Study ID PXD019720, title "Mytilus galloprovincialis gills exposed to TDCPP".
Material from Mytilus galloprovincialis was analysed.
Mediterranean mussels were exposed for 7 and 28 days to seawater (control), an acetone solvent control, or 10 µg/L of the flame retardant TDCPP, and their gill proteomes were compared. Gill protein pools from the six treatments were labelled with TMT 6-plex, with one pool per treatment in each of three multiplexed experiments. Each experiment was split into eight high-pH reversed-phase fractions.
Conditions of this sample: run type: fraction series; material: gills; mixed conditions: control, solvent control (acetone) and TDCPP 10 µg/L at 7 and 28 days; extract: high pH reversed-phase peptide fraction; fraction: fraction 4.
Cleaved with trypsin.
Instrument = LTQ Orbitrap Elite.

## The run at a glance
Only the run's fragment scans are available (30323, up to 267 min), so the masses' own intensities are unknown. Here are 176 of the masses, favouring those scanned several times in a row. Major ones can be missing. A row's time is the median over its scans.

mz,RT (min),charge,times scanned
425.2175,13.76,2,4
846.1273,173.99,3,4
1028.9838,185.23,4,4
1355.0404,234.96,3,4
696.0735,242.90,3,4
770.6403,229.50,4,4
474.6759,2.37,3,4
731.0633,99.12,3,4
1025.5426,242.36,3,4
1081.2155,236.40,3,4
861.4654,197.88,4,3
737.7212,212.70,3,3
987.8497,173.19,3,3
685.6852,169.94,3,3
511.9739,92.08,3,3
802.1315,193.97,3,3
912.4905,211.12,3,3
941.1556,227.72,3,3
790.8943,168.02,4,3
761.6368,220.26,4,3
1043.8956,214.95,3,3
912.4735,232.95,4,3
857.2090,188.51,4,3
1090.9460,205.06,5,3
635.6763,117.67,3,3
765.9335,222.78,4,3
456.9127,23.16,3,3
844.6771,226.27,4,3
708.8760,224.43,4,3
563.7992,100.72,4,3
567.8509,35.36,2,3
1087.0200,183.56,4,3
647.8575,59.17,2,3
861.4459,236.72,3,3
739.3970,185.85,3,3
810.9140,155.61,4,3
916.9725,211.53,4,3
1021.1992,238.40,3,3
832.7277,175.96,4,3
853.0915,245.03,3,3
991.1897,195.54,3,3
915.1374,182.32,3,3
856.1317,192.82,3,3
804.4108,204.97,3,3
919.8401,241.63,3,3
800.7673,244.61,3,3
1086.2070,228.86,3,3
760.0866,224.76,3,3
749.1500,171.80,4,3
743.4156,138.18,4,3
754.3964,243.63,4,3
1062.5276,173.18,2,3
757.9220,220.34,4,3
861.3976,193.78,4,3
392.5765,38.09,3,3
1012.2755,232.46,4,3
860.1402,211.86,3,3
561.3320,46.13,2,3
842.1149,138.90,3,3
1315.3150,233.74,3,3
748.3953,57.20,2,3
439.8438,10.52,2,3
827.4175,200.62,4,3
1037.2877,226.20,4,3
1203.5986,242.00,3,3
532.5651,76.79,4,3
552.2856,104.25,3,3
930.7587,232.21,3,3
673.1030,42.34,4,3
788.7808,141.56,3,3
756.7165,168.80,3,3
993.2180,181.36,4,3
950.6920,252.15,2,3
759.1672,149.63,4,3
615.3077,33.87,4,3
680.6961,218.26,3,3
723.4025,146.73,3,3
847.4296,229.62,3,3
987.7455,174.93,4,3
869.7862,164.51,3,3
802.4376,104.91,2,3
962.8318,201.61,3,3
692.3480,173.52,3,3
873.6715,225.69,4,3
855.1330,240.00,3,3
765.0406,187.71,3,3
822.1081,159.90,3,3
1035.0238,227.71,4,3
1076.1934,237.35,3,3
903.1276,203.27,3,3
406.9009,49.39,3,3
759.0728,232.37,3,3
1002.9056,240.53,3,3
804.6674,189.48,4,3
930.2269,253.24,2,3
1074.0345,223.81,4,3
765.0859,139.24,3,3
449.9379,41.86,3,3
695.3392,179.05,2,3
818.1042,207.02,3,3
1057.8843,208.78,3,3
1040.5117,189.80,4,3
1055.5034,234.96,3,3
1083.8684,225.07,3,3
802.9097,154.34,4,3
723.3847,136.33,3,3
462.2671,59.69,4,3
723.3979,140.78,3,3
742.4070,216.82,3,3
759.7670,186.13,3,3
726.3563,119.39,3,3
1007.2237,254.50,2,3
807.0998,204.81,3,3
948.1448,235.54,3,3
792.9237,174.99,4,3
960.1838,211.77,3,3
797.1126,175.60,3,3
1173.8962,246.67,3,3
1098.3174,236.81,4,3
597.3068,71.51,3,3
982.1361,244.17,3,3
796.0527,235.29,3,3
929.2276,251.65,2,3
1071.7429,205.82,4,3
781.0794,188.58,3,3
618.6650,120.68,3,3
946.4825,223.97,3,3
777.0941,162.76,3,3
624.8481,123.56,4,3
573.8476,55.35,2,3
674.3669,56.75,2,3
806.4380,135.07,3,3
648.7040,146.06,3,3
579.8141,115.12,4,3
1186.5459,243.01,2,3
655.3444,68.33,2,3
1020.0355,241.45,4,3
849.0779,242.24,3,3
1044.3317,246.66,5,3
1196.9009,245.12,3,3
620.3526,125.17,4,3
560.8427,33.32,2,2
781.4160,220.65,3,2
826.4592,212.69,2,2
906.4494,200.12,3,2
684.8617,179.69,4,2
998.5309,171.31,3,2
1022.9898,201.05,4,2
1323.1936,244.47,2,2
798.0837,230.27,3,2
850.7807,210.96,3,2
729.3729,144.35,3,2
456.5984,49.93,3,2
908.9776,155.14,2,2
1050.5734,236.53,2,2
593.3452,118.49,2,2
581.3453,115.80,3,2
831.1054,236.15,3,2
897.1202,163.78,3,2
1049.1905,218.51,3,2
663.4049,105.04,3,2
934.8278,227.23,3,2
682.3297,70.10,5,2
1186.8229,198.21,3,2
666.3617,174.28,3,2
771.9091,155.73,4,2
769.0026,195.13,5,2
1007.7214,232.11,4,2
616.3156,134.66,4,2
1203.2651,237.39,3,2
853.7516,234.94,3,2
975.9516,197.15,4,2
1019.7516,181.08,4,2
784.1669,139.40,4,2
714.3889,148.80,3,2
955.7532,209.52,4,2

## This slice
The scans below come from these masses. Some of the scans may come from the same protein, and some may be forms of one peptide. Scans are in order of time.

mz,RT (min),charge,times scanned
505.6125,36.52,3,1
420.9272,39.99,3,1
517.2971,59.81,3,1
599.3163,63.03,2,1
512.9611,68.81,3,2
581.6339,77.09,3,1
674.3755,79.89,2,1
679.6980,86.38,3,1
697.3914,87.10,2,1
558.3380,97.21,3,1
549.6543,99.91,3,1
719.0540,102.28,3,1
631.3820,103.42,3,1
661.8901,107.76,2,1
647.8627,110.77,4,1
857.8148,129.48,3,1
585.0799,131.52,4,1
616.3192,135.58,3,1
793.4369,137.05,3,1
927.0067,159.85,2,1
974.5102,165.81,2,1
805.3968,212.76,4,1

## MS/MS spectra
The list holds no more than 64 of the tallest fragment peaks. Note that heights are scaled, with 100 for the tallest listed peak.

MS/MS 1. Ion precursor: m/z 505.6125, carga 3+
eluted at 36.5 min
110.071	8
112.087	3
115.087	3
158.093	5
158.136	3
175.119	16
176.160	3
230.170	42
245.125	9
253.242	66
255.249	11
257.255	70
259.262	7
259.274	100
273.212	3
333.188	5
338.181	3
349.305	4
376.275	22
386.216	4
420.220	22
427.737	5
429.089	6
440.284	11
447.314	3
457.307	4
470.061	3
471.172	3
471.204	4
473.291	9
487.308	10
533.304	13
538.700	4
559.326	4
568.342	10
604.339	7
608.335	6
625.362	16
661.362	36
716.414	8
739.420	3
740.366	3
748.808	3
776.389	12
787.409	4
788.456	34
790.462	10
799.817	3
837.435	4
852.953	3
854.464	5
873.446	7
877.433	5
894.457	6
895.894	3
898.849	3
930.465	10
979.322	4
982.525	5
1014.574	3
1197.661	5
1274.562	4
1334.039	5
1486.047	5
Peak annotations: 175.12 [y1 +R]; 333.19 [y3 +AS]; 420.22 [y4 +S]; 533.30 [y5 +L]; 604.34 [y6 +A]; 661.36 [y7 +G]; 776.39 [y8 +D]; 873.45 [y9 +P]; 930.47 [y10 +G]; 457.31 [b2 +[+229.1629]-RA]; 854.46 [b6]; 427.74 [b6^2+]; 982.53 [b8 +GA]; 158.09 [y1-17]; 245.13 [y2-17]; 440.28 [b2-17]; 568.34 [b3-17]; 625.36 [b4-17]; 837.44 [b6-17]; 894.46 [b7-17]; 112.09 [immonium R-17]; 230.17 [whole tag]
Best hit: [+229.1629]-RAQGPDGALSASR (prob. 99%)
Source protein: Nicotinate phosphoribosyltransferase (MGAL_10B028760, A0A8B6D3L1)

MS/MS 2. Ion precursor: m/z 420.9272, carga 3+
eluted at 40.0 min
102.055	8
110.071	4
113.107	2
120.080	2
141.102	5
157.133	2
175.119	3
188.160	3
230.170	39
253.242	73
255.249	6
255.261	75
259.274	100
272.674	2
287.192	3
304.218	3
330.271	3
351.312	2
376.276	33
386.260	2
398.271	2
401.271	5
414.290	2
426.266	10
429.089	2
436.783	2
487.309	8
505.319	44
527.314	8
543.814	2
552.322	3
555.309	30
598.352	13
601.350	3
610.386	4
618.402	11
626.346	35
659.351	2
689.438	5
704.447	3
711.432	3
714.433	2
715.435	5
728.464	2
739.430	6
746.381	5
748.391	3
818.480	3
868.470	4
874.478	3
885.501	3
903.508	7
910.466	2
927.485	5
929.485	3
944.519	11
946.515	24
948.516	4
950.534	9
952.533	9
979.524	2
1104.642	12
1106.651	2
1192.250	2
Peak annotations: 376.28 [y1 +K[+229.1629]]; 505.32 [y2 +E]; 618.40 [y3 +I]; 689.44 [y4 +A]; 818.48 [y5 +E]; 287.19 [b1 +[+229.1629]-G]; 885.50 [b6]; 487.31 [y2-18]; 426.27 [b2-17]; 555.31 [b3-17]; 626.35 [b4-17]; 739.43 [b5-17]; 868.47 [b6-17]; 102.06 [immonium E]; 230.17 [whole tag]
Best hit: [+229.1629]-GREAIEK[+229.1629] (prob. 98%)
Source protein: Uncharacterized protein (MGAL_10B086824, A0A8B6F9D5)

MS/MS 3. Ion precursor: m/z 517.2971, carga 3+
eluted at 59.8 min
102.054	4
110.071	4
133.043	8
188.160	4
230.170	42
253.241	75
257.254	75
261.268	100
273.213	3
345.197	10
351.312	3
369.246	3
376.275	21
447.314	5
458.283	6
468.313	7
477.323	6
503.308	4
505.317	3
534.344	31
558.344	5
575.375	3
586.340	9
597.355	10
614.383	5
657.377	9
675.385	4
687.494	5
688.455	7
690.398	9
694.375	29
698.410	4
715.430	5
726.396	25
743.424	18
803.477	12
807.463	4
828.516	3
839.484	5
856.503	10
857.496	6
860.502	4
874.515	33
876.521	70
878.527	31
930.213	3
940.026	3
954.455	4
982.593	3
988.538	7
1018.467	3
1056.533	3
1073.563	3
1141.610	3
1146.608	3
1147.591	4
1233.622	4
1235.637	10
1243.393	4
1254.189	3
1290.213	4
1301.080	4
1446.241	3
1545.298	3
Peak annotations: 376.28 [y1 +K[+229.1629]]; 477.32 [y2 +T]; 534.34 [y3 +G]; 694.38 [y4 +C[+57.0215]]; 807.46 [y5 +I]; 614.38 [b3 +[+229.1629]-RVE]; 743.42 [b4 +E]; 856.50 [b5 +I]; 1073.56 [b7 +C[+57.0215]G]; 1146.61 [y8-18]; 1147.59 [y8-17]; 468.31 [b2-17]; 597.36 [b3-17]; 726.40 [b4-17]; 839.48 [b5-17]; 1056.53 [b7-17]; 715.43 [a4]; 828.52 [a5]; 102.05 [immonium E]; 133.04 [immonium C(cam)]; 230.17 [whole tag]
Best hit: [+229.1629]-RVEEIC[+57.0215]GTK[+229.1629] (prob. 99%)
Source protein: UDP-glucose 4-epimerase (MGAL_10B002216, A0A8B6EYS4)

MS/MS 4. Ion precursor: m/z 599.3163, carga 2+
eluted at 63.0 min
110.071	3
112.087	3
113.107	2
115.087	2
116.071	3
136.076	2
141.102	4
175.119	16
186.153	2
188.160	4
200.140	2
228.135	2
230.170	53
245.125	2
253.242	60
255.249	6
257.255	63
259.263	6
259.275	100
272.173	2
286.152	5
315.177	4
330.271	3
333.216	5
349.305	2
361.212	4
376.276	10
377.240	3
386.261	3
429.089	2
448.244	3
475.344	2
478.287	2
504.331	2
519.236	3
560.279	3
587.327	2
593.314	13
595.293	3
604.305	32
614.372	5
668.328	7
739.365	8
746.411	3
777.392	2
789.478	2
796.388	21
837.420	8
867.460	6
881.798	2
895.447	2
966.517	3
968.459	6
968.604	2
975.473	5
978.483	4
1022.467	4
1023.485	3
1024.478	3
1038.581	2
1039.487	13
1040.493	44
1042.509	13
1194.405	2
Peak annotations: 175.12 [y1 +R]; 587.33 [y6]; 837.42 [y8 +SY]; 361.21 [b1 +[+229.1629]-M]; 448.24 [b2 +S]; 668.33 [b4 +YG]; 739.37 [b5 +A]; 796.39 [b6 +G]; 895.45 [b7 +V]; 286.15 [y2-17]; 333.22 [a1]; 867.46 [a7]; 112.09 [immonium R-17]; 136.08 [immonium Y]; 230.17 [whole tag]
Best hit: [+229.1629]-MSYGAGVQR (prob. 90%)
Source protein: 3'(2'),5'-bisphosphate nucleotidase 1 (MGAL_10B044150, A0A8B6HIA5)

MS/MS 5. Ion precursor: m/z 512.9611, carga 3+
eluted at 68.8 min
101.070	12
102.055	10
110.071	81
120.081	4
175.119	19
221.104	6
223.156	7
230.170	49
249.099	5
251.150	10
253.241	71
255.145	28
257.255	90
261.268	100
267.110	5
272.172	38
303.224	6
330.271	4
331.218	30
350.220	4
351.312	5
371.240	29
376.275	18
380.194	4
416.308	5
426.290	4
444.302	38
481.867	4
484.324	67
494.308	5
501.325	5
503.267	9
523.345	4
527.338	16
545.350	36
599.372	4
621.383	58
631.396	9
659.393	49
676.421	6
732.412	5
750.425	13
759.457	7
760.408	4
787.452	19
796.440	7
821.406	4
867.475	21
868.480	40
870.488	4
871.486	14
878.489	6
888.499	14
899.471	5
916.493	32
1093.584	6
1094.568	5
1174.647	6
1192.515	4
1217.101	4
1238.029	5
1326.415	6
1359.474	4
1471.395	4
Peak annotations: 175.12 [y1 +R]; 272.17 [y2 +P]; 371.24 [y3 +V]; 484.32 [y4 +L]; 621.38 [y5 +H]; 750.43 [y6 +E]; 878.49 [y7 +Q]; 1093.58 [y9 +TN]; 331.22 [b1 +[+229.1629]-T]; 444.30 [b2 +L]; 545.35 [b3 +T]; 659.39 [b4 +N]; 787.45 [b5 +Q]; 916.49 [b6 +E]; 255.15 [y2-17]; 732.41 [y6-18]; 426.29 [b2-18]; 527.34 [b3-18]; 899.47 [b6-17]; 303.22 [a1]; 416.31 [a2]; 631.40 [a4]; 759.46 [a5]; 888.50 [a6]; 223.16 [internal HL-28]; 249.10 [internal EH-18]; 251.15 [internal HL]; 267.11 [internal EH]; 350.22 [internal HLV]; 380.19 [internal EHL]; 101.07 [immonium Q]; 102.06 [immonium E]; 110.07 [immonium H]; 230.17 [whole tag]
Best hit: [+229.1629]-TLTNQEHLVPR (prob. 99%)
Source protein: Uncharacterized protein (MGAL_10B022777, A0A8B6HLC2)

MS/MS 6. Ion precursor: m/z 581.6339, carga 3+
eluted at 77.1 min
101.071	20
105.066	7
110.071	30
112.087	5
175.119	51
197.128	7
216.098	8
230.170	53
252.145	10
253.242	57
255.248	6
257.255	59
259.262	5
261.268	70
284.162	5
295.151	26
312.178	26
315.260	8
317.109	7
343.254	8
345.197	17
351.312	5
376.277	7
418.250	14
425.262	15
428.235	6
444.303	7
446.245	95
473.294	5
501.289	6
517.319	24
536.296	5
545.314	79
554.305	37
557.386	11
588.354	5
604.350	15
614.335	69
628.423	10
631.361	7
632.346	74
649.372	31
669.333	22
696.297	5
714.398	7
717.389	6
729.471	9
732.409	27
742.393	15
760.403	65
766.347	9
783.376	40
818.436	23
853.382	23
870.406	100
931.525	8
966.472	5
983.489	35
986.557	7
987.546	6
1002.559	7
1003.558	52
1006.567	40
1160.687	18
Peak annotations: 175.12 [y1 +R]; 312.18 [y2 +H]; 425.26 [y3 +I]; 554.31 [y4 +E]; 669.33 [y5 +D]; 783.38 [y6 +N]; 870.41 [y7 +S]; 983.49 [y8 +L]; 345.20 [b1 +[+229.1629]-D]; 446.25 [b2 +T]; 545.31 [b3 +V]; 632.35 [b4 +S]; 760.40 [b5 +Q]; 295.15 [y2-17]; 536.30 [y4-18]; 766.35 [y6-17]; 853.38 [y7-17]; 966.47 [y8-17]; 428.24 [b2-18]; 614.34 [b4-18]; 742.39 [b5-18]; 418.25 [a2]; 517.32 [a3]; 604.35 [a4]; 732.41 [a5]; 216.10 [internal SQ]; 317.11 [internal SND]; 101.07 [immonium Q]; 110.07 [immonium H]; 112.09 [immonium R-17]; 230.17 [whole tag]
Best hit: [+229.1629]-DTVSQLSNDEIHR (prob. 99%)
Source protein: Uncharacterized protein (MGAL_10B086824, A0A8B6F9D5)

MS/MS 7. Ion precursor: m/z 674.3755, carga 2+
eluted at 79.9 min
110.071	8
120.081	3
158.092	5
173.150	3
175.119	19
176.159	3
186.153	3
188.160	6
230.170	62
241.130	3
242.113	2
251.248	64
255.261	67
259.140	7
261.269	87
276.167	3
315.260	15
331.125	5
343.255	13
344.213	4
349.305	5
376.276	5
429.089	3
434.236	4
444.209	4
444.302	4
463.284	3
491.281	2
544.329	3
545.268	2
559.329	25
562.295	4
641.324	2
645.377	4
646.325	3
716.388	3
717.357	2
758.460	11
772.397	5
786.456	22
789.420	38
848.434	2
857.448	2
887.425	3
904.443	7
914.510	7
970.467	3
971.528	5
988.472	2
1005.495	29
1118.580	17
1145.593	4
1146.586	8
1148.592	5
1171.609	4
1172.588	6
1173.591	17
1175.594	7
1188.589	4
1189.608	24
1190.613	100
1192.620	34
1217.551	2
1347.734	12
Peak annotations: 175.12 [y1 +R]; 276.17 [y2 +T]; 434.24 [y4 +GT]; 562.30 [y5 +Q]; 789.42 [y7 +NL]; 904.44 [y8 +D]; 1005.50 [y9 +T]; 343.26 [b1 +[+229.1629]-L]; 444.30 [b2 +T]; 559.33 [b3 +D]; 786.46 [b5 +NL]; 914.51 [b6 +Q]; 971.53 [b7 +G]; 158.09 [y1-17]; 259.14 [y2-17]; 545.27 [y5-17]; 772.40 [y7-17]; 887.43 [y8-17]; 988.47 [y9-17]; 315.26 [a1]; 758.46 [a5]; 331.13 [internal TDN]; 444.21 [internal TDNL]; 230.17 [whole tag]
Best hit: [+229.1629]-LTDNLQGTTR (prob. 99%)
Source protein: Type II protein arginine methyltransferase (MGAL_10B092795, A0A8B6BMR9)

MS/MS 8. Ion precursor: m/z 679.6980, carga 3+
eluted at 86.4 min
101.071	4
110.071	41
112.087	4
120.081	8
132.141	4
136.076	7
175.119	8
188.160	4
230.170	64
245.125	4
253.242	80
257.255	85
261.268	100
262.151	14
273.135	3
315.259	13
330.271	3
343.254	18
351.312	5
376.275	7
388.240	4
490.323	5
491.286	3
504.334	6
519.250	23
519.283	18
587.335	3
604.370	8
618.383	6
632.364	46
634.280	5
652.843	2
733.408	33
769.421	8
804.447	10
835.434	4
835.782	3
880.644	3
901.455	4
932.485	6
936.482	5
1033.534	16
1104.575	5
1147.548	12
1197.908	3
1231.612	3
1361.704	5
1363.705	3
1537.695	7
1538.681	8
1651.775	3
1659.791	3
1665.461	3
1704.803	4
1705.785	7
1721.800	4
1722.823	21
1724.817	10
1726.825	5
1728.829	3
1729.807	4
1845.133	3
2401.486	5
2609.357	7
Peak annotations: 175.12 [y1 +R]; 262.15 [y2 +S]; 519.25 [y4 +QE]; 634.28 [y5 +D]; 652.84 [y9^2+]; 343.25 [b1 +[+229.1629]-L]; 490.32 [b2 +F]; 618.38 [b3 +Q]; 733.41 [b4 +D]; 804.45 [b5 +A]; 245.13 [y2-17]; 315.26 [a1]; 101.07 [immonium Q]; 112.09 [immonium R-17]; 120.08 [immonium F]; 230.17 [whole tag]
Best hit: [+229.1629]-LFQDAQNK[+229.1629]DQESR (prob. 99%)
Source protein: DnaJ homolog subfamily C member 3 (MGAL_10B059876, A0A8B6BPW4)

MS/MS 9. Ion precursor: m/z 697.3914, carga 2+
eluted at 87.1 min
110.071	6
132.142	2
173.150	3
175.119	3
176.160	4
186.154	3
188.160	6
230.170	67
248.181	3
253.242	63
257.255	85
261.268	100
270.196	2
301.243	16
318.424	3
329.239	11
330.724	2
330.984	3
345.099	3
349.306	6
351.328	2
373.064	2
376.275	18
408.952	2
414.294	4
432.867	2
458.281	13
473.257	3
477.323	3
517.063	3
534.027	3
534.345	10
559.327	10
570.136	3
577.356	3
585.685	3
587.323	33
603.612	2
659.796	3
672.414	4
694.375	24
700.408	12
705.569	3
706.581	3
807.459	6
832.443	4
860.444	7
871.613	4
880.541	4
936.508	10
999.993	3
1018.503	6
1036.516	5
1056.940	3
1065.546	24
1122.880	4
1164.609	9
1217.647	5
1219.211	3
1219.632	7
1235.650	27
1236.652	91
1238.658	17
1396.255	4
Relative to scan 3, the neutral mass is about 156.10 Da lighter. Shared peaks include scan 3's y1, y2, y3, y4 and y5. Moved by the same mass: scan 3's b3 to 458.28 (b2 here), b4 to 587.32 (b3 here), b5 to 700.41 (b4 here).
Peak annotations: 376.28 [y1 +K[+229.1629]]; 477.32 [y2 +T]; 534.35 [y3 +G]; 694.38 [y4 +C[+57.0215]]; 807.46 [y5 +I]; 936.51 [y6 +E]; 1065.55 [y7 +E]; 329.24 [b1 +[+229.1629]-V]; 458.28 [b2 +E]; 587.32 [b3 +E]; 700.41 [b4 +I]; 860.44 [b5 +C[+57.0215]]; 1018.50 [b7 +GT]; 301.24 [a1]; 559.33 [a3]; 672.41 [a4]; 832.44 [a5]; 230.17 [whole tag]
Best hit: [+229.1629]-VEEIC[+57.0215]GTK[+229.1629] (prob. 99%)
Source protein: UDP-glucose 4-epimerase (MGAL_10B002216, A0A8B6EYS4)

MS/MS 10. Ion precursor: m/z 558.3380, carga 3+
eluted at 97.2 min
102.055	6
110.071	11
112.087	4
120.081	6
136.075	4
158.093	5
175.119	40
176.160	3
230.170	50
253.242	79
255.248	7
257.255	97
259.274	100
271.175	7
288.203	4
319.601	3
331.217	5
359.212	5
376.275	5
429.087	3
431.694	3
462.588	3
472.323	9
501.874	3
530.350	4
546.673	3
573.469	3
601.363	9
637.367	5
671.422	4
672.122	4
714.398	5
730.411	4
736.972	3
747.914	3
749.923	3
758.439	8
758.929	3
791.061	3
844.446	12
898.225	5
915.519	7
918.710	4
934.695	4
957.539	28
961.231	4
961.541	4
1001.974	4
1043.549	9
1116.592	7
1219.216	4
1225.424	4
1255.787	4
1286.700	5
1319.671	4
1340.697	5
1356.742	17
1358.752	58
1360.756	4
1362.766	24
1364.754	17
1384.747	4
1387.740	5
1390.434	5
Peak annotations: 175.12 [y1 +R]; 288.20 [y2 +L]; 472.32 [y4 +AL]; 601.36 [y5 +E]; 730.41 [y6 +E]; 844.45 [y7 +N]; 957.54 [y8 +L]; 359.21 [b1 +[+229.1629]-E]; 158.09 [y1-17]; 271.18 [y2-17]; 331.22 [a1]; 102.06 [immonium E]; 112.09 [immonium R-17]; 230.17 [whole tag]
Best hit: [+229.1629]-EK[+229.1629]LNEEALLR (prob. 99%)
Source protein: FACT complex subunit (MGAL_10B088394, A0A8B6CNF8)

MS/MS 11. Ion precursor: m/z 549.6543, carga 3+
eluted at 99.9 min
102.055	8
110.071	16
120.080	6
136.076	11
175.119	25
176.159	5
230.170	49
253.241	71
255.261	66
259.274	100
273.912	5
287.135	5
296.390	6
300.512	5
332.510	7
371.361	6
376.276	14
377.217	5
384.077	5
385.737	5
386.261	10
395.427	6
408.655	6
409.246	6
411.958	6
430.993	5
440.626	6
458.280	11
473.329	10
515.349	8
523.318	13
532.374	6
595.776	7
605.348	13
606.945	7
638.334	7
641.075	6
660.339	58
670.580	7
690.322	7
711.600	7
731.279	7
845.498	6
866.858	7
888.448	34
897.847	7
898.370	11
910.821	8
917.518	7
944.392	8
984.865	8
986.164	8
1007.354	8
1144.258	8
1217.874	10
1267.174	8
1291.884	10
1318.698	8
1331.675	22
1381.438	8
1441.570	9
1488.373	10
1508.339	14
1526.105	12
Peak annotations: 175.12 [y1 +R]; 532.37 [y2 +K[+229.1629]]; 458.28 [b2 +[+229.1629]-VE]; 660.34 [b4 +SD]; 888.45 [b6 +LD]; 515.35 [y2-17]; 102.06 [immonium E]; 230.17 [whole tag]
Best hit: [+229.1629]-VESDLDNLK[+229.1629]R (prob. 85%); anything else (prob. 15%)
Source protein: Type II protein arginine methyltransferase (MGAL_10B092795, A0A8B6BMR9)

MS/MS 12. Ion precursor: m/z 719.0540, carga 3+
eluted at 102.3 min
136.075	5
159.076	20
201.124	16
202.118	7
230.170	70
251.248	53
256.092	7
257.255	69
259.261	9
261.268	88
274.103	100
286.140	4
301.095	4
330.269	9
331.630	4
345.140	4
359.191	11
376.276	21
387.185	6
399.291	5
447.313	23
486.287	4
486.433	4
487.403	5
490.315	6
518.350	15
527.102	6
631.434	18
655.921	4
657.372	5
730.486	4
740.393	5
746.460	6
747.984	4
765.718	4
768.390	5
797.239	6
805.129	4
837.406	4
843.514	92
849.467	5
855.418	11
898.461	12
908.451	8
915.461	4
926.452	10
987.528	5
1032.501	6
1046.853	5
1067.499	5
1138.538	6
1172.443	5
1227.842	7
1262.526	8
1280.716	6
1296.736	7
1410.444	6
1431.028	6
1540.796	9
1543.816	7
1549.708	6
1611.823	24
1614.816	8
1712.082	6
Peak annotations: 376.28 [y1 +K[+229.1629]]; 447.31 [y2 +A]; 518.35 [y3 +A]; 631.43 [y4 +L]; 746.46 [y5 +D]; 843.51 [y6 +P]; 849.47 [y11^2+]; 159.08 [b2 +TG]; 274.10 [b3 +D]; 387.19 [b4 +I]; 256.09 [b3-18]; 359.19 [a4]; 286.14 [internal GDI]; 768.39 [internal C[+57.0215]YSK[+229.1629]]; 136.08 [immonium Y]; 230.17 [whole tag]
Best hit: TGDIASC[+57.0215]YSK[+229.1629]PDLAAK[+229.1629] (prob. 99%)
Source protein: UDP-glucose 4-epimerase (MGAL_10B002216, A0A8B6EYS4)

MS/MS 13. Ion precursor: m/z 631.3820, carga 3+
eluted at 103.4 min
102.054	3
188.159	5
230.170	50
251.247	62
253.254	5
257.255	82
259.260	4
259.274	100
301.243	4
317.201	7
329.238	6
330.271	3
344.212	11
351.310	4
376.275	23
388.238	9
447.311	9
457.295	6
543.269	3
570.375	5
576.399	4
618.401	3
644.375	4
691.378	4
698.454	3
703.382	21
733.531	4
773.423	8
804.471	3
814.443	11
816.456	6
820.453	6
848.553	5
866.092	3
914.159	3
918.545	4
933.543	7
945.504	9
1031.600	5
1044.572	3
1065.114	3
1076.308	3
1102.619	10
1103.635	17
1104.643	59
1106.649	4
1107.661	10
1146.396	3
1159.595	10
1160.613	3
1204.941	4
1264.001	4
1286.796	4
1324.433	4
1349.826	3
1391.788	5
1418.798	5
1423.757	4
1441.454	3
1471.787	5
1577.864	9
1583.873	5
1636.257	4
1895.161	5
Peak annotations: 376.28 [y1 +K[+229.1629]]; 733.53 [y2 +K[+229.1629]]; 848.55 [y3 +D]; 1391.79 [y8]; 317.20 [b1 +[+229.1629]-S]; 388.24 [b2 +A]; 703.38 [b5 +ISD]; 816.46 [b6 +I]; 945.50 [b7 +E]; 1044.57 [b8 +V]; 1159.60 [b9 +D]; 644.38 [y7-17^2+]; 102.05 [immonium E]; 230.17 [whole tag]
Best hit: [+229.1629]-SAISDIEVDK[+229.1629]K[+229.1629] (prob. 99%)
Source protein: valine--tRNA ligase (MGAL_10B045421, A0A8B6H0F3)

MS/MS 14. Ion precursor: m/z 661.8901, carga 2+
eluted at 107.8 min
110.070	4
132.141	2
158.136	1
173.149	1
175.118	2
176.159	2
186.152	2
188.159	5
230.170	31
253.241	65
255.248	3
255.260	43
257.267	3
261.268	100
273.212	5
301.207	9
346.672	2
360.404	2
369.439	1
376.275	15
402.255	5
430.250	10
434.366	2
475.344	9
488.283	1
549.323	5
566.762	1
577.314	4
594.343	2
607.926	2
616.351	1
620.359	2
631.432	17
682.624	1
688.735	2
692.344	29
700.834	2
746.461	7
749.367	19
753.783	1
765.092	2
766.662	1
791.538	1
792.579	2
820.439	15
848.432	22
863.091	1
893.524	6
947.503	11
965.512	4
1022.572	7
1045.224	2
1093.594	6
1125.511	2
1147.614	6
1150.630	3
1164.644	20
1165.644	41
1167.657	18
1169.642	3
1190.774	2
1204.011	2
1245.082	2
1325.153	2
Peak annotations: 376.28 [y1 +K[+229.1629]]; 475.34 [y2 +V]; 631.43 [y4 +GV]; 746.46 [y5 +D]; 893.52 [y6 +F]; 1022.57 [y7 +E]; 301.21 [b1 +[+229.1629]-A]; 430.25 [b2 +E]; 577.31 [b3 +F]; 692.34 [b4 +D]; 749.37 [b5 +G]; 848.43 [b6 +V]; 947.50 [b7 +V]; 273.21 [a1]; 402.26 [a2]; 549.32 [a3]; 820.44 [a6]; 230.17 [whole tag]
Best hit: [+229.1629]-AEFDGVVK[+229.1629] (prob. 99%)
Source protein: Thioredoxin (I6RDZ5)

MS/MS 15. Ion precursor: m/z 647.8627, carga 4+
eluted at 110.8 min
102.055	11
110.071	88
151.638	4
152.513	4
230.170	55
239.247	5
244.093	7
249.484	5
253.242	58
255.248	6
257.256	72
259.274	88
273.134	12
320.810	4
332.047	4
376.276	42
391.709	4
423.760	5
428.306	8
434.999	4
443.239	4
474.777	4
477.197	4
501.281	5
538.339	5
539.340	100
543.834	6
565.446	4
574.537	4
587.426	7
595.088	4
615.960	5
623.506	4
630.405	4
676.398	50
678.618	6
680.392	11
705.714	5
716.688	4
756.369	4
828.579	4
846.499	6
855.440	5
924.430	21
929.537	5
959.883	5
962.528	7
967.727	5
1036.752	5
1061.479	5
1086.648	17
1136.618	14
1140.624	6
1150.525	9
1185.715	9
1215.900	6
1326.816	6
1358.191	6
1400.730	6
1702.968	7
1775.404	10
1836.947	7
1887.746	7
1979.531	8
Peak annotations: 376.28 [y1 +K[+229.1629]]; 539.34 [y2 +Y]; 676.40 [y3 +H]; 846.50 [y5 +GL]; 423.76 [y5^2+]; 587.43 [b1 +[+229.1629]-K[+229.1629]]; 828.58 [b3 +LQ]; 1086.65 [b5 +EE]; 543.83 [b5^2+]; 1185.72 [b6 +V]; 244.09 [internal ADG]; 102.06 [immonium E]; 110.07 [immonium H]; 230.17 [whole tag]
Best hit: [+229.1629]-K[+229.1629]LQEEVQNEADGLHYK[+229.1629] (prob. 99%)
Source protein: Protein kinase domain-containing protein (MGAL_10B041998, A0A8B6DNX4)

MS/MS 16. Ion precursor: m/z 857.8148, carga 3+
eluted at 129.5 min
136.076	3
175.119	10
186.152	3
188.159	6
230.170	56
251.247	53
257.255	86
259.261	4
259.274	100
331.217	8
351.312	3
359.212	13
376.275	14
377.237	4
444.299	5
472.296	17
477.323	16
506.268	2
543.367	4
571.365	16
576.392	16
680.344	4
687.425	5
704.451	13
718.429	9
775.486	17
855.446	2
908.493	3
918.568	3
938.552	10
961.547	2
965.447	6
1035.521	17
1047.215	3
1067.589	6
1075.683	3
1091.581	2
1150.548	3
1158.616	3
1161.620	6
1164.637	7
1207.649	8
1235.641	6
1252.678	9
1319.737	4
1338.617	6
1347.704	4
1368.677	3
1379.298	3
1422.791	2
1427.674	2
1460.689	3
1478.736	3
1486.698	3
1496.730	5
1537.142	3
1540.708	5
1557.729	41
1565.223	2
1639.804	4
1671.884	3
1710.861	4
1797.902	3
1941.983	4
Peak annotations: 376.28 [y1 +K[+229.1629]]; 477.32 [y2 +T]; 576.39 [y3 +V]; 704.45 [y4 +Q]; 775.49 [y5 +A]; 938.55 [y6 +Y]; 1067.59 [y7 +E]; 1252.68 [y9 +GQ]; 1496.73 [y11 +ED]; 359.21 [b1 +[+229.1629]-E]; 472.30 [b2 +L]; 571.37 [b3 +V]; 718.43 [b4 +F]; 1075.68 [b5 +K[+229.1629]]; 687.43 [y4-17]; 1235.64 [y9-17]; 1478.74 [y11-18]; 331.22 [a1]; 444.30 [a2]; 543.37 [a3]; 136.08 [immonium Y]; 230.17 [whole tag]
Best hit: [+229.1629]-ELVFK[+229.1629]EDGQEYAQVTK[+229.1629] (prob. 99%)
Source protein: Eukaryotic translation initiation factor 4C (MGAL_10B047813, A0A8B6ERN5)

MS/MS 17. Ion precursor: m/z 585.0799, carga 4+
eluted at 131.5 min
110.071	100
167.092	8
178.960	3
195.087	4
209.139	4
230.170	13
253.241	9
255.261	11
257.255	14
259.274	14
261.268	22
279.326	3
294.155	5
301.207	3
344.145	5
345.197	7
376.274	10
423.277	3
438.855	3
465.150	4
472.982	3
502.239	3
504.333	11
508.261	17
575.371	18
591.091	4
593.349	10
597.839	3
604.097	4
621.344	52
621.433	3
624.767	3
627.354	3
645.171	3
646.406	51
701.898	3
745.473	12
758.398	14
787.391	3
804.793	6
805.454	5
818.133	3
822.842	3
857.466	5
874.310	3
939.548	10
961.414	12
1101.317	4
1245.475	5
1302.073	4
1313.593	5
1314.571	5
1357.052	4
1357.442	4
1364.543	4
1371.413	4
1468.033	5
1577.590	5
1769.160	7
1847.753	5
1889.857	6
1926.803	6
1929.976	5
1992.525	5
Peak annotations: 376.27 [y1 +K[+229.1629]]; 504.33 [y2 +Q]; 575.37 [y3 +A]; 646.41 [y4 +A]; 745.47 [y5 +V]; 939.55 [y7 +GH]; 345.20 [b1 +[+229.1629]-D]; 508.26 [b2 +Y]; 621.34 [b3 +I]; 758.40 [b4 +H]; 857.47 [b5 +V]; 593.35 [a3]; 167.09 [internal GH-28]; 195.09 [internal GH]; 294.16 [internal GHV]; 344.15 [internal VED]; 110.07 [immonium H]; 230.17 [whole tag]
Best hit: [+229.1629]-DYIHVEDLAIGHVAAQK[+229.1629] (prob. 99%)
Source protein: UDP-glucose 4-epimerase (MGAL_10B002216, A0A8B6EYS4)

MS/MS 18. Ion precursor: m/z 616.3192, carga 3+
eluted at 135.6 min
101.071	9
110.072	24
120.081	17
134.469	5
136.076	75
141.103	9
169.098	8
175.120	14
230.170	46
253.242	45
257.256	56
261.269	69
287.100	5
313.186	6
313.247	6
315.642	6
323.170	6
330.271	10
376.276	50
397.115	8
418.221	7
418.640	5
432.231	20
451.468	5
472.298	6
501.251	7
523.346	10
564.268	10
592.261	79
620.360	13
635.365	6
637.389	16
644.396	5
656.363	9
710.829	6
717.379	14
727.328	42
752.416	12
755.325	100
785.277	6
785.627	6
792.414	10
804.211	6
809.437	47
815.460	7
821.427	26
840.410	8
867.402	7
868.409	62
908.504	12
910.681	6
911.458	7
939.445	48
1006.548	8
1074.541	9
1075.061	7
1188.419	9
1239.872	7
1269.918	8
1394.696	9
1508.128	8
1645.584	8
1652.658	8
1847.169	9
Peak annotations: 376.28 [y1 +K[+229.1629]]; 523.35 [y2 +F]; 637.39 [y3 +N]; 752.42 [y4 +D]; 809.44 [y5 +G]; 908.50 [y6 +V]; 432.23 [b2 +[+229.1629]-SD]; 592.26 [b3 +C[+57.0215]]; 755.33 [b4 +Y]; 868.41 [b5 +L]; 939.45 [b6 +A]; 620.36 [y3-17]; 792.41 [y5-17]; 564.27 [a3]; 727.33 [a4]; 840.41 [a5]; 911.46 [a6]; 287.10 [internal GDN]; 120.08 [immonium F]; 136.08 [immonium Y]; 230.17 [whole tag]
Best hit: [+229.1629]-SDC[+57.0215]YLAVGDNFK[+229.1629] (prob. 99%)
Source protein: DnaJ homolog subfamily C member 3 (MGAL_10B059876, A0A8B6BPW4)

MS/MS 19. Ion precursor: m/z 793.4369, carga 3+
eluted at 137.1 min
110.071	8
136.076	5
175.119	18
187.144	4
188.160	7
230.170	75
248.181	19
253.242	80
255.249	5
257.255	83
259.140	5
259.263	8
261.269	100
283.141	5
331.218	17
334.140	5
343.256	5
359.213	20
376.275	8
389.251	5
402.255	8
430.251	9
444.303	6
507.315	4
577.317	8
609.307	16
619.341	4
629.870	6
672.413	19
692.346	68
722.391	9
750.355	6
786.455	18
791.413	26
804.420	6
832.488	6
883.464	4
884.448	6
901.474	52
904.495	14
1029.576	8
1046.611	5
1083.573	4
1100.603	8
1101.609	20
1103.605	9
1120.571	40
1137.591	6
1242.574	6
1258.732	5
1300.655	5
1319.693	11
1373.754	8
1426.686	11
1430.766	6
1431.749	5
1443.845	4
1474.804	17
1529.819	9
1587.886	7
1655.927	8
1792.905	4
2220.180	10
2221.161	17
Peak annotations: 175.12 [y1 +R]; 389.25 [y3 +LT]; 619.34 [y5 +TE]; 804.42 [y7 +GQ]; 901.47 [y8 +P]; 1258.73 [y9 +K[+229.1629]]; 629.87 [y9^2+]; 1373.75 [y10 +D]; 1474.80 [y11 +T]; 1587.89 [y12 +L]; 359.21 [b1 +[+229.1629]-E]; 430.25 [b2 +A]; 577.32 [b3 +F]; 692.35 [b4 +D]; 791.41 [b5 +V]; 904.50 [b6 +L]; 1120.57 [b8 +TD]; 259.14 [y2-17]; 883.46 [y8-18]; 884.45 [y8-17]; 331.22 [a1]; 402.26 [a2]; 283.14 [internal PGQ]; 334.14 [internal AFD]; 230.17 [whole tag]
Best hit: [+229.1629]-EAFDVLTDK[+229.1629]PGQTELTR (prob. 99%)
Source protein: JmjC domain-containing protein (MGAL_10B059642, A0A8B6CQ69)

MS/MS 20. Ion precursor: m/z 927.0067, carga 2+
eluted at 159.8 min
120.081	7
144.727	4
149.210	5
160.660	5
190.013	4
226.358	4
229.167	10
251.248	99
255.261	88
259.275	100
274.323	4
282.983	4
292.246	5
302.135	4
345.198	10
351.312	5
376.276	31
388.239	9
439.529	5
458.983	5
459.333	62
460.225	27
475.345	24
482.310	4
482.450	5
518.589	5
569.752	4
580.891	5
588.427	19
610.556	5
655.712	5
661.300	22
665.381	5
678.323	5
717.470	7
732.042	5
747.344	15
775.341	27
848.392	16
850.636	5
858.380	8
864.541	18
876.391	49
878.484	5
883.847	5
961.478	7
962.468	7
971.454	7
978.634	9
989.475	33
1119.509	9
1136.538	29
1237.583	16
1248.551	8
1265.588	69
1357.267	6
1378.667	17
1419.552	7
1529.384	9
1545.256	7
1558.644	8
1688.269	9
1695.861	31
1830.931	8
Peak annotations: 376.28 [y1 +K[+229.1629]]; 475.35 [y2 +V]; 588.43 [y3 +I]; 717.47 [y4 +E]; 864.54 [y5 +F]; 345.20 [b1 +[+229.1629]-D]; 460.23 [b2 +D]; 661.30 [b4 +SN]; 775.34 [b5 +N]; 876.39 [b6 +T]; 989.48 [b7 +L]; 1136.54 [b8 +F]; 1265.59 [b9 +E]; 1378.67 [b10 +I]; 858.38 [b6-18]; 1119.51 [b8-17]; 1248.55 [b9-17]; 747.34 [a5]; 848.39 [a6]; 961.48 [a7]; 120.08 [immonium F]
Best hit: [+229.1629]-DDSNNTLFEIVK[+229.1629] (prob. 99%)
Source protein: Adenylate kinase (MGAL_10B025828, A0A8B6CT20)

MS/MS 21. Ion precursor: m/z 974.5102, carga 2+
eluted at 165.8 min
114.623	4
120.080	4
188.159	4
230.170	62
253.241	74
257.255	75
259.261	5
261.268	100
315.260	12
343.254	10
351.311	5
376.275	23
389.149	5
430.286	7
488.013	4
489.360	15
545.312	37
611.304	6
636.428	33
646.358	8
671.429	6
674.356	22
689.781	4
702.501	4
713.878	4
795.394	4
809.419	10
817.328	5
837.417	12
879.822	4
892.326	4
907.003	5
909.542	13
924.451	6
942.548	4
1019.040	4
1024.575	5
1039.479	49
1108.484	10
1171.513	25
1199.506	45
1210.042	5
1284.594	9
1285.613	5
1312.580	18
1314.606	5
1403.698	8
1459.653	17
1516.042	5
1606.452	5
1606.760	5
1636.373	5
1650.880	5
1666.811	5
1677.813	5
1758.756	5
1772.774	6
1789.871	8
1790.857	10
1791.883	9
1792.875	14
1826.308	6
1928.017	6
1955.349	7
Peak annotations: 376.28 [y1 +K[+229.1629]]; 489.36 [y2 +L]; 636.43 [y3 +F]; 909.54 [y5 +C[+57.0215]I]; 1024.58 [y6 +D]; 1403.70 [y9 +EYS]; 343.25 [b1 +[+229.1629]-L]; 430.29 [b2 +S]; 545.31 [b3 +D]; 674.36 [b4 +E]; 837.42 [b5 +Y]; 924.45 [b6 +S]; 1039.48 [b7 +D]; 1199.51 [b8 +C[+57.0215]]; 1312.58 [b9 +I]; 1459.65 [b10 +F]; 315.26 [a1]; 646.36 [a4]; 809.42 [a5]; 1171.51 [a8]; 1284.59 [a9]; 389.15 [internal DC[+57.0215]I]; 120.08 [immonium F]; 230.17 [whole tag]
Best hit: [+229.1629]-LSDEYSDC[+57.0215]IFLK[+229.1629] (prob. 99%)
Source protein: Thioredoxin (I6RDZ5)

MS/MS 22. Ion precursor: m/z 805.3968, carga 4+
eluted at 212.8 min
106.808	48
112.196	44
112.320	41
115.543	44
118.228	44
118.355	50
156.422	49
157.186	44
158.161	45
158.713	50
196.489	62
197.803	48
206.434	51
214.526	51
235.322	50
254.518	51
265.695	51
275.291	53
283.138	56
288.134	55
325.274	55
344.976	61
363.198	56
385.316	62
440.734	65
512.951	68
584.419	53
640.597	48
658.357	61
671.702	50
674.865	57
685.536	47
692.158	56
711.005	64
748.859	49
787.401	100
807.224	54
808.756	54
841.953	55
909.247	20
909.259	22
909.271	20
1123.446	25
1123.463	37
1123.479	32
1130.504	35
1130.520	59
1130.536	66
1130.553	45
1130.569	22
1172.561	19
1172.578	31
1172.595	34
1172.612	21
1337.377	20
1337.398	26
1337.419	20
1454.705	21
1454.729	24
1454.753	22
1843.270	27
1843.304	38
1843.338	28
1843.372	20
Peak annotations: 1172.60 [y7]; 658.36 [b4]; 787.40 [b5 +E]; 1130.54 [b8 +VED]
Best hit: [+229.1629]-VDVDEVEDVAAESGISAMPTFQC[+57.0215]YK[+229.1629] (prob. 60%); anything else (prob. 40%)
Source protein: Thioredoxin (I6RDZ5), if the peptide is right

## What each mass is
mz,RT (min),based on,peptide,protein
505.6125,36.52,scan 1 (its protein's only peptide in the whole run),[+229.1629]-RAQGPDGALSASR,Nicotinate phosphoribosyltransferase (A0A8B6D3L1) (rests on one peptide)
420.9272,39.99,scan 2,[+229.1629]-GREAIEK[+229.1629],Uncharacterized protein (A0A8B6F9D5)
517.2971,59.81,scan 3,[+229.1629]-RVEEIC[+57.0215]GTK[+229.1629],UDP-glucose 4-epimerase (A0A8B6EYS4)
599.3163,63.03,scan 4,[+229.1629]-MSYGAGVQR,"3'(2'),5'-bisphosphate nucleotidase 1 (A0A8B6HIA5)"
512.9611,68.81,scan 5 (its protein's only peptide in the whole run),[+229.1629]-TLTNQEHLVPR,Uncharacterized protein (A0A8B6HLC2) (rests on one peptide)
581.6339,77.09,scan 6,[+229.1629]-DTVSQLSNDEIHR,Uncharacterized protein (A0A8B6F9D5)
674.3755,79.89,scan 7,[+229.1629]-LTDNLQGTTR,Type II protein arginine methyltransferase (A0A8B6BMR9)
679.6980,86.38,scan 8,[+229.1629]-LFQDAQNK[+229.1629]DQESR,DnaJ homolog subfamily C member 3 (A0A8B6BPW4)
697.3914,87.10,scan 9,[+229.1629]-VEEIC[+57.0215]GTK[+229.1629],UDP-glucose 4-epimerase (A0A8B6EYS4)
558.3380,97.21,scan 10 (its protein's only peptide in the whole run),[+229.1629]-EK[+229.1629]LNEEALLR,FACT complex subunit (A0A8B6CNF8) (rests on one peptide)
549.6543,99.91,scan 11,[+229.1629]-VESDLDNLK[+229.1629]R,Type II protein arginine methyltransferase (A0A8B6BMR9)
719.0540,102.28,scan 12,TGDIASC[+57.0215]YSK[+229.1629]PDLAAK[+229.1629],UDP-glucose 4-epimerase (A0A8B6EYS4)
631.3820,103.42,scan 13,[+229.1629]-SAISDIEVDK[+229.1629]K[+229.1629],valine--tRNA ligase (A0A8B6H0F3)
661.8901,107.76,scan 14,[+229.1629]-AEFDGVVK[+229.1629],Thioredoxin (I6RDZ5)
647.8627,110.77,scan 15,[+229.1629]-K[+229.1629]LQEEVQNEADGLHYK[+229.1629],Protein kinase domain-containing protein (A0A8B6DNX4)
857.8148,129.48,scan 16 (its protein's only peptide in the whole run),[+229.1629]-ELVFK[+229.1629]EDGQEYAQVTK[+229.1629],Eukaryotic translation initiation factor 4C (A0A8B6ERN5) (rests on one peptide)
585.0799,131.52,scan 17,[+229.1629]-DYIHVEDLAIGHVAAQK[+229.1629],UDP-glucose 4-epimerase (A0A8B6EYS4)
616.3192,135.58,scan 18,[+229.1629]-SDC[+57.0215]YLAVGDNFK[+229.1629],DnaJ homolog subfamily C member 3 (A0A8B6BPW4)
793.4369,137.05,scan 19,[+229.1629]-EAFDVLTDK[+229.1629]PGQTELTR,JmjC domain-containing protein (A0A8B6CQ69)
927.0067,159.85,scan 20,[+229.1629]-DDSNNTLFEIVK[+229.1629],Adenylate kinase (A0A8B6CT20)
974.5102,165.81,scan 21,[+229.1629]-LSDEYSDC[+57.0215]IFLK[+229.1629],Thioredoxin (I6RDZ5)
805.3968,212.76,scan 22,[+229.1629]-VDVDEVEDVAAESGISAMPTFQC[+57.0215]YK[+229.1629] (uncertain),"Thioredoxin (I6RDZ5), if the peptide is right"

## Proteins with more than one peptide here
- Scans 2 and 6: 2 peptides of Uncharacterized protein (MGAL_10B086824, A0A8B6F9D5). These scans cover residues 51-63 and 92-98 of its 159 residues.
- Scans 3, 9, 12 and 17: 4 peptides of UDP-glucose 4-epimerase (MGAL_10B002216, A0A8B6EYS4). These scans cover residues 74-82, 263-279 and 324-339 of its 374 residues.
- Scans 7 and 11: 2 peptides of Type II protein arginine methyltransferase (MGAL_10B092795, A0A8B6BMR9). These scans cover residues 8-17 and 225-234 of its 628 residues.
- Scans 8 and 18: 2 peptides of DnaJ homolog subfamily C member 3 (MGAL_10B059876, A0A8B6BPW4). These scans cover residues 193-204 and 360-372 of its 498 residues.
- Scans 14 and 21: 2 peptides of Thioredoxin (I6RDZ5). These scans cover residues 9-16 and 45-56 of its 105 residues. Scan 22 may belong here too.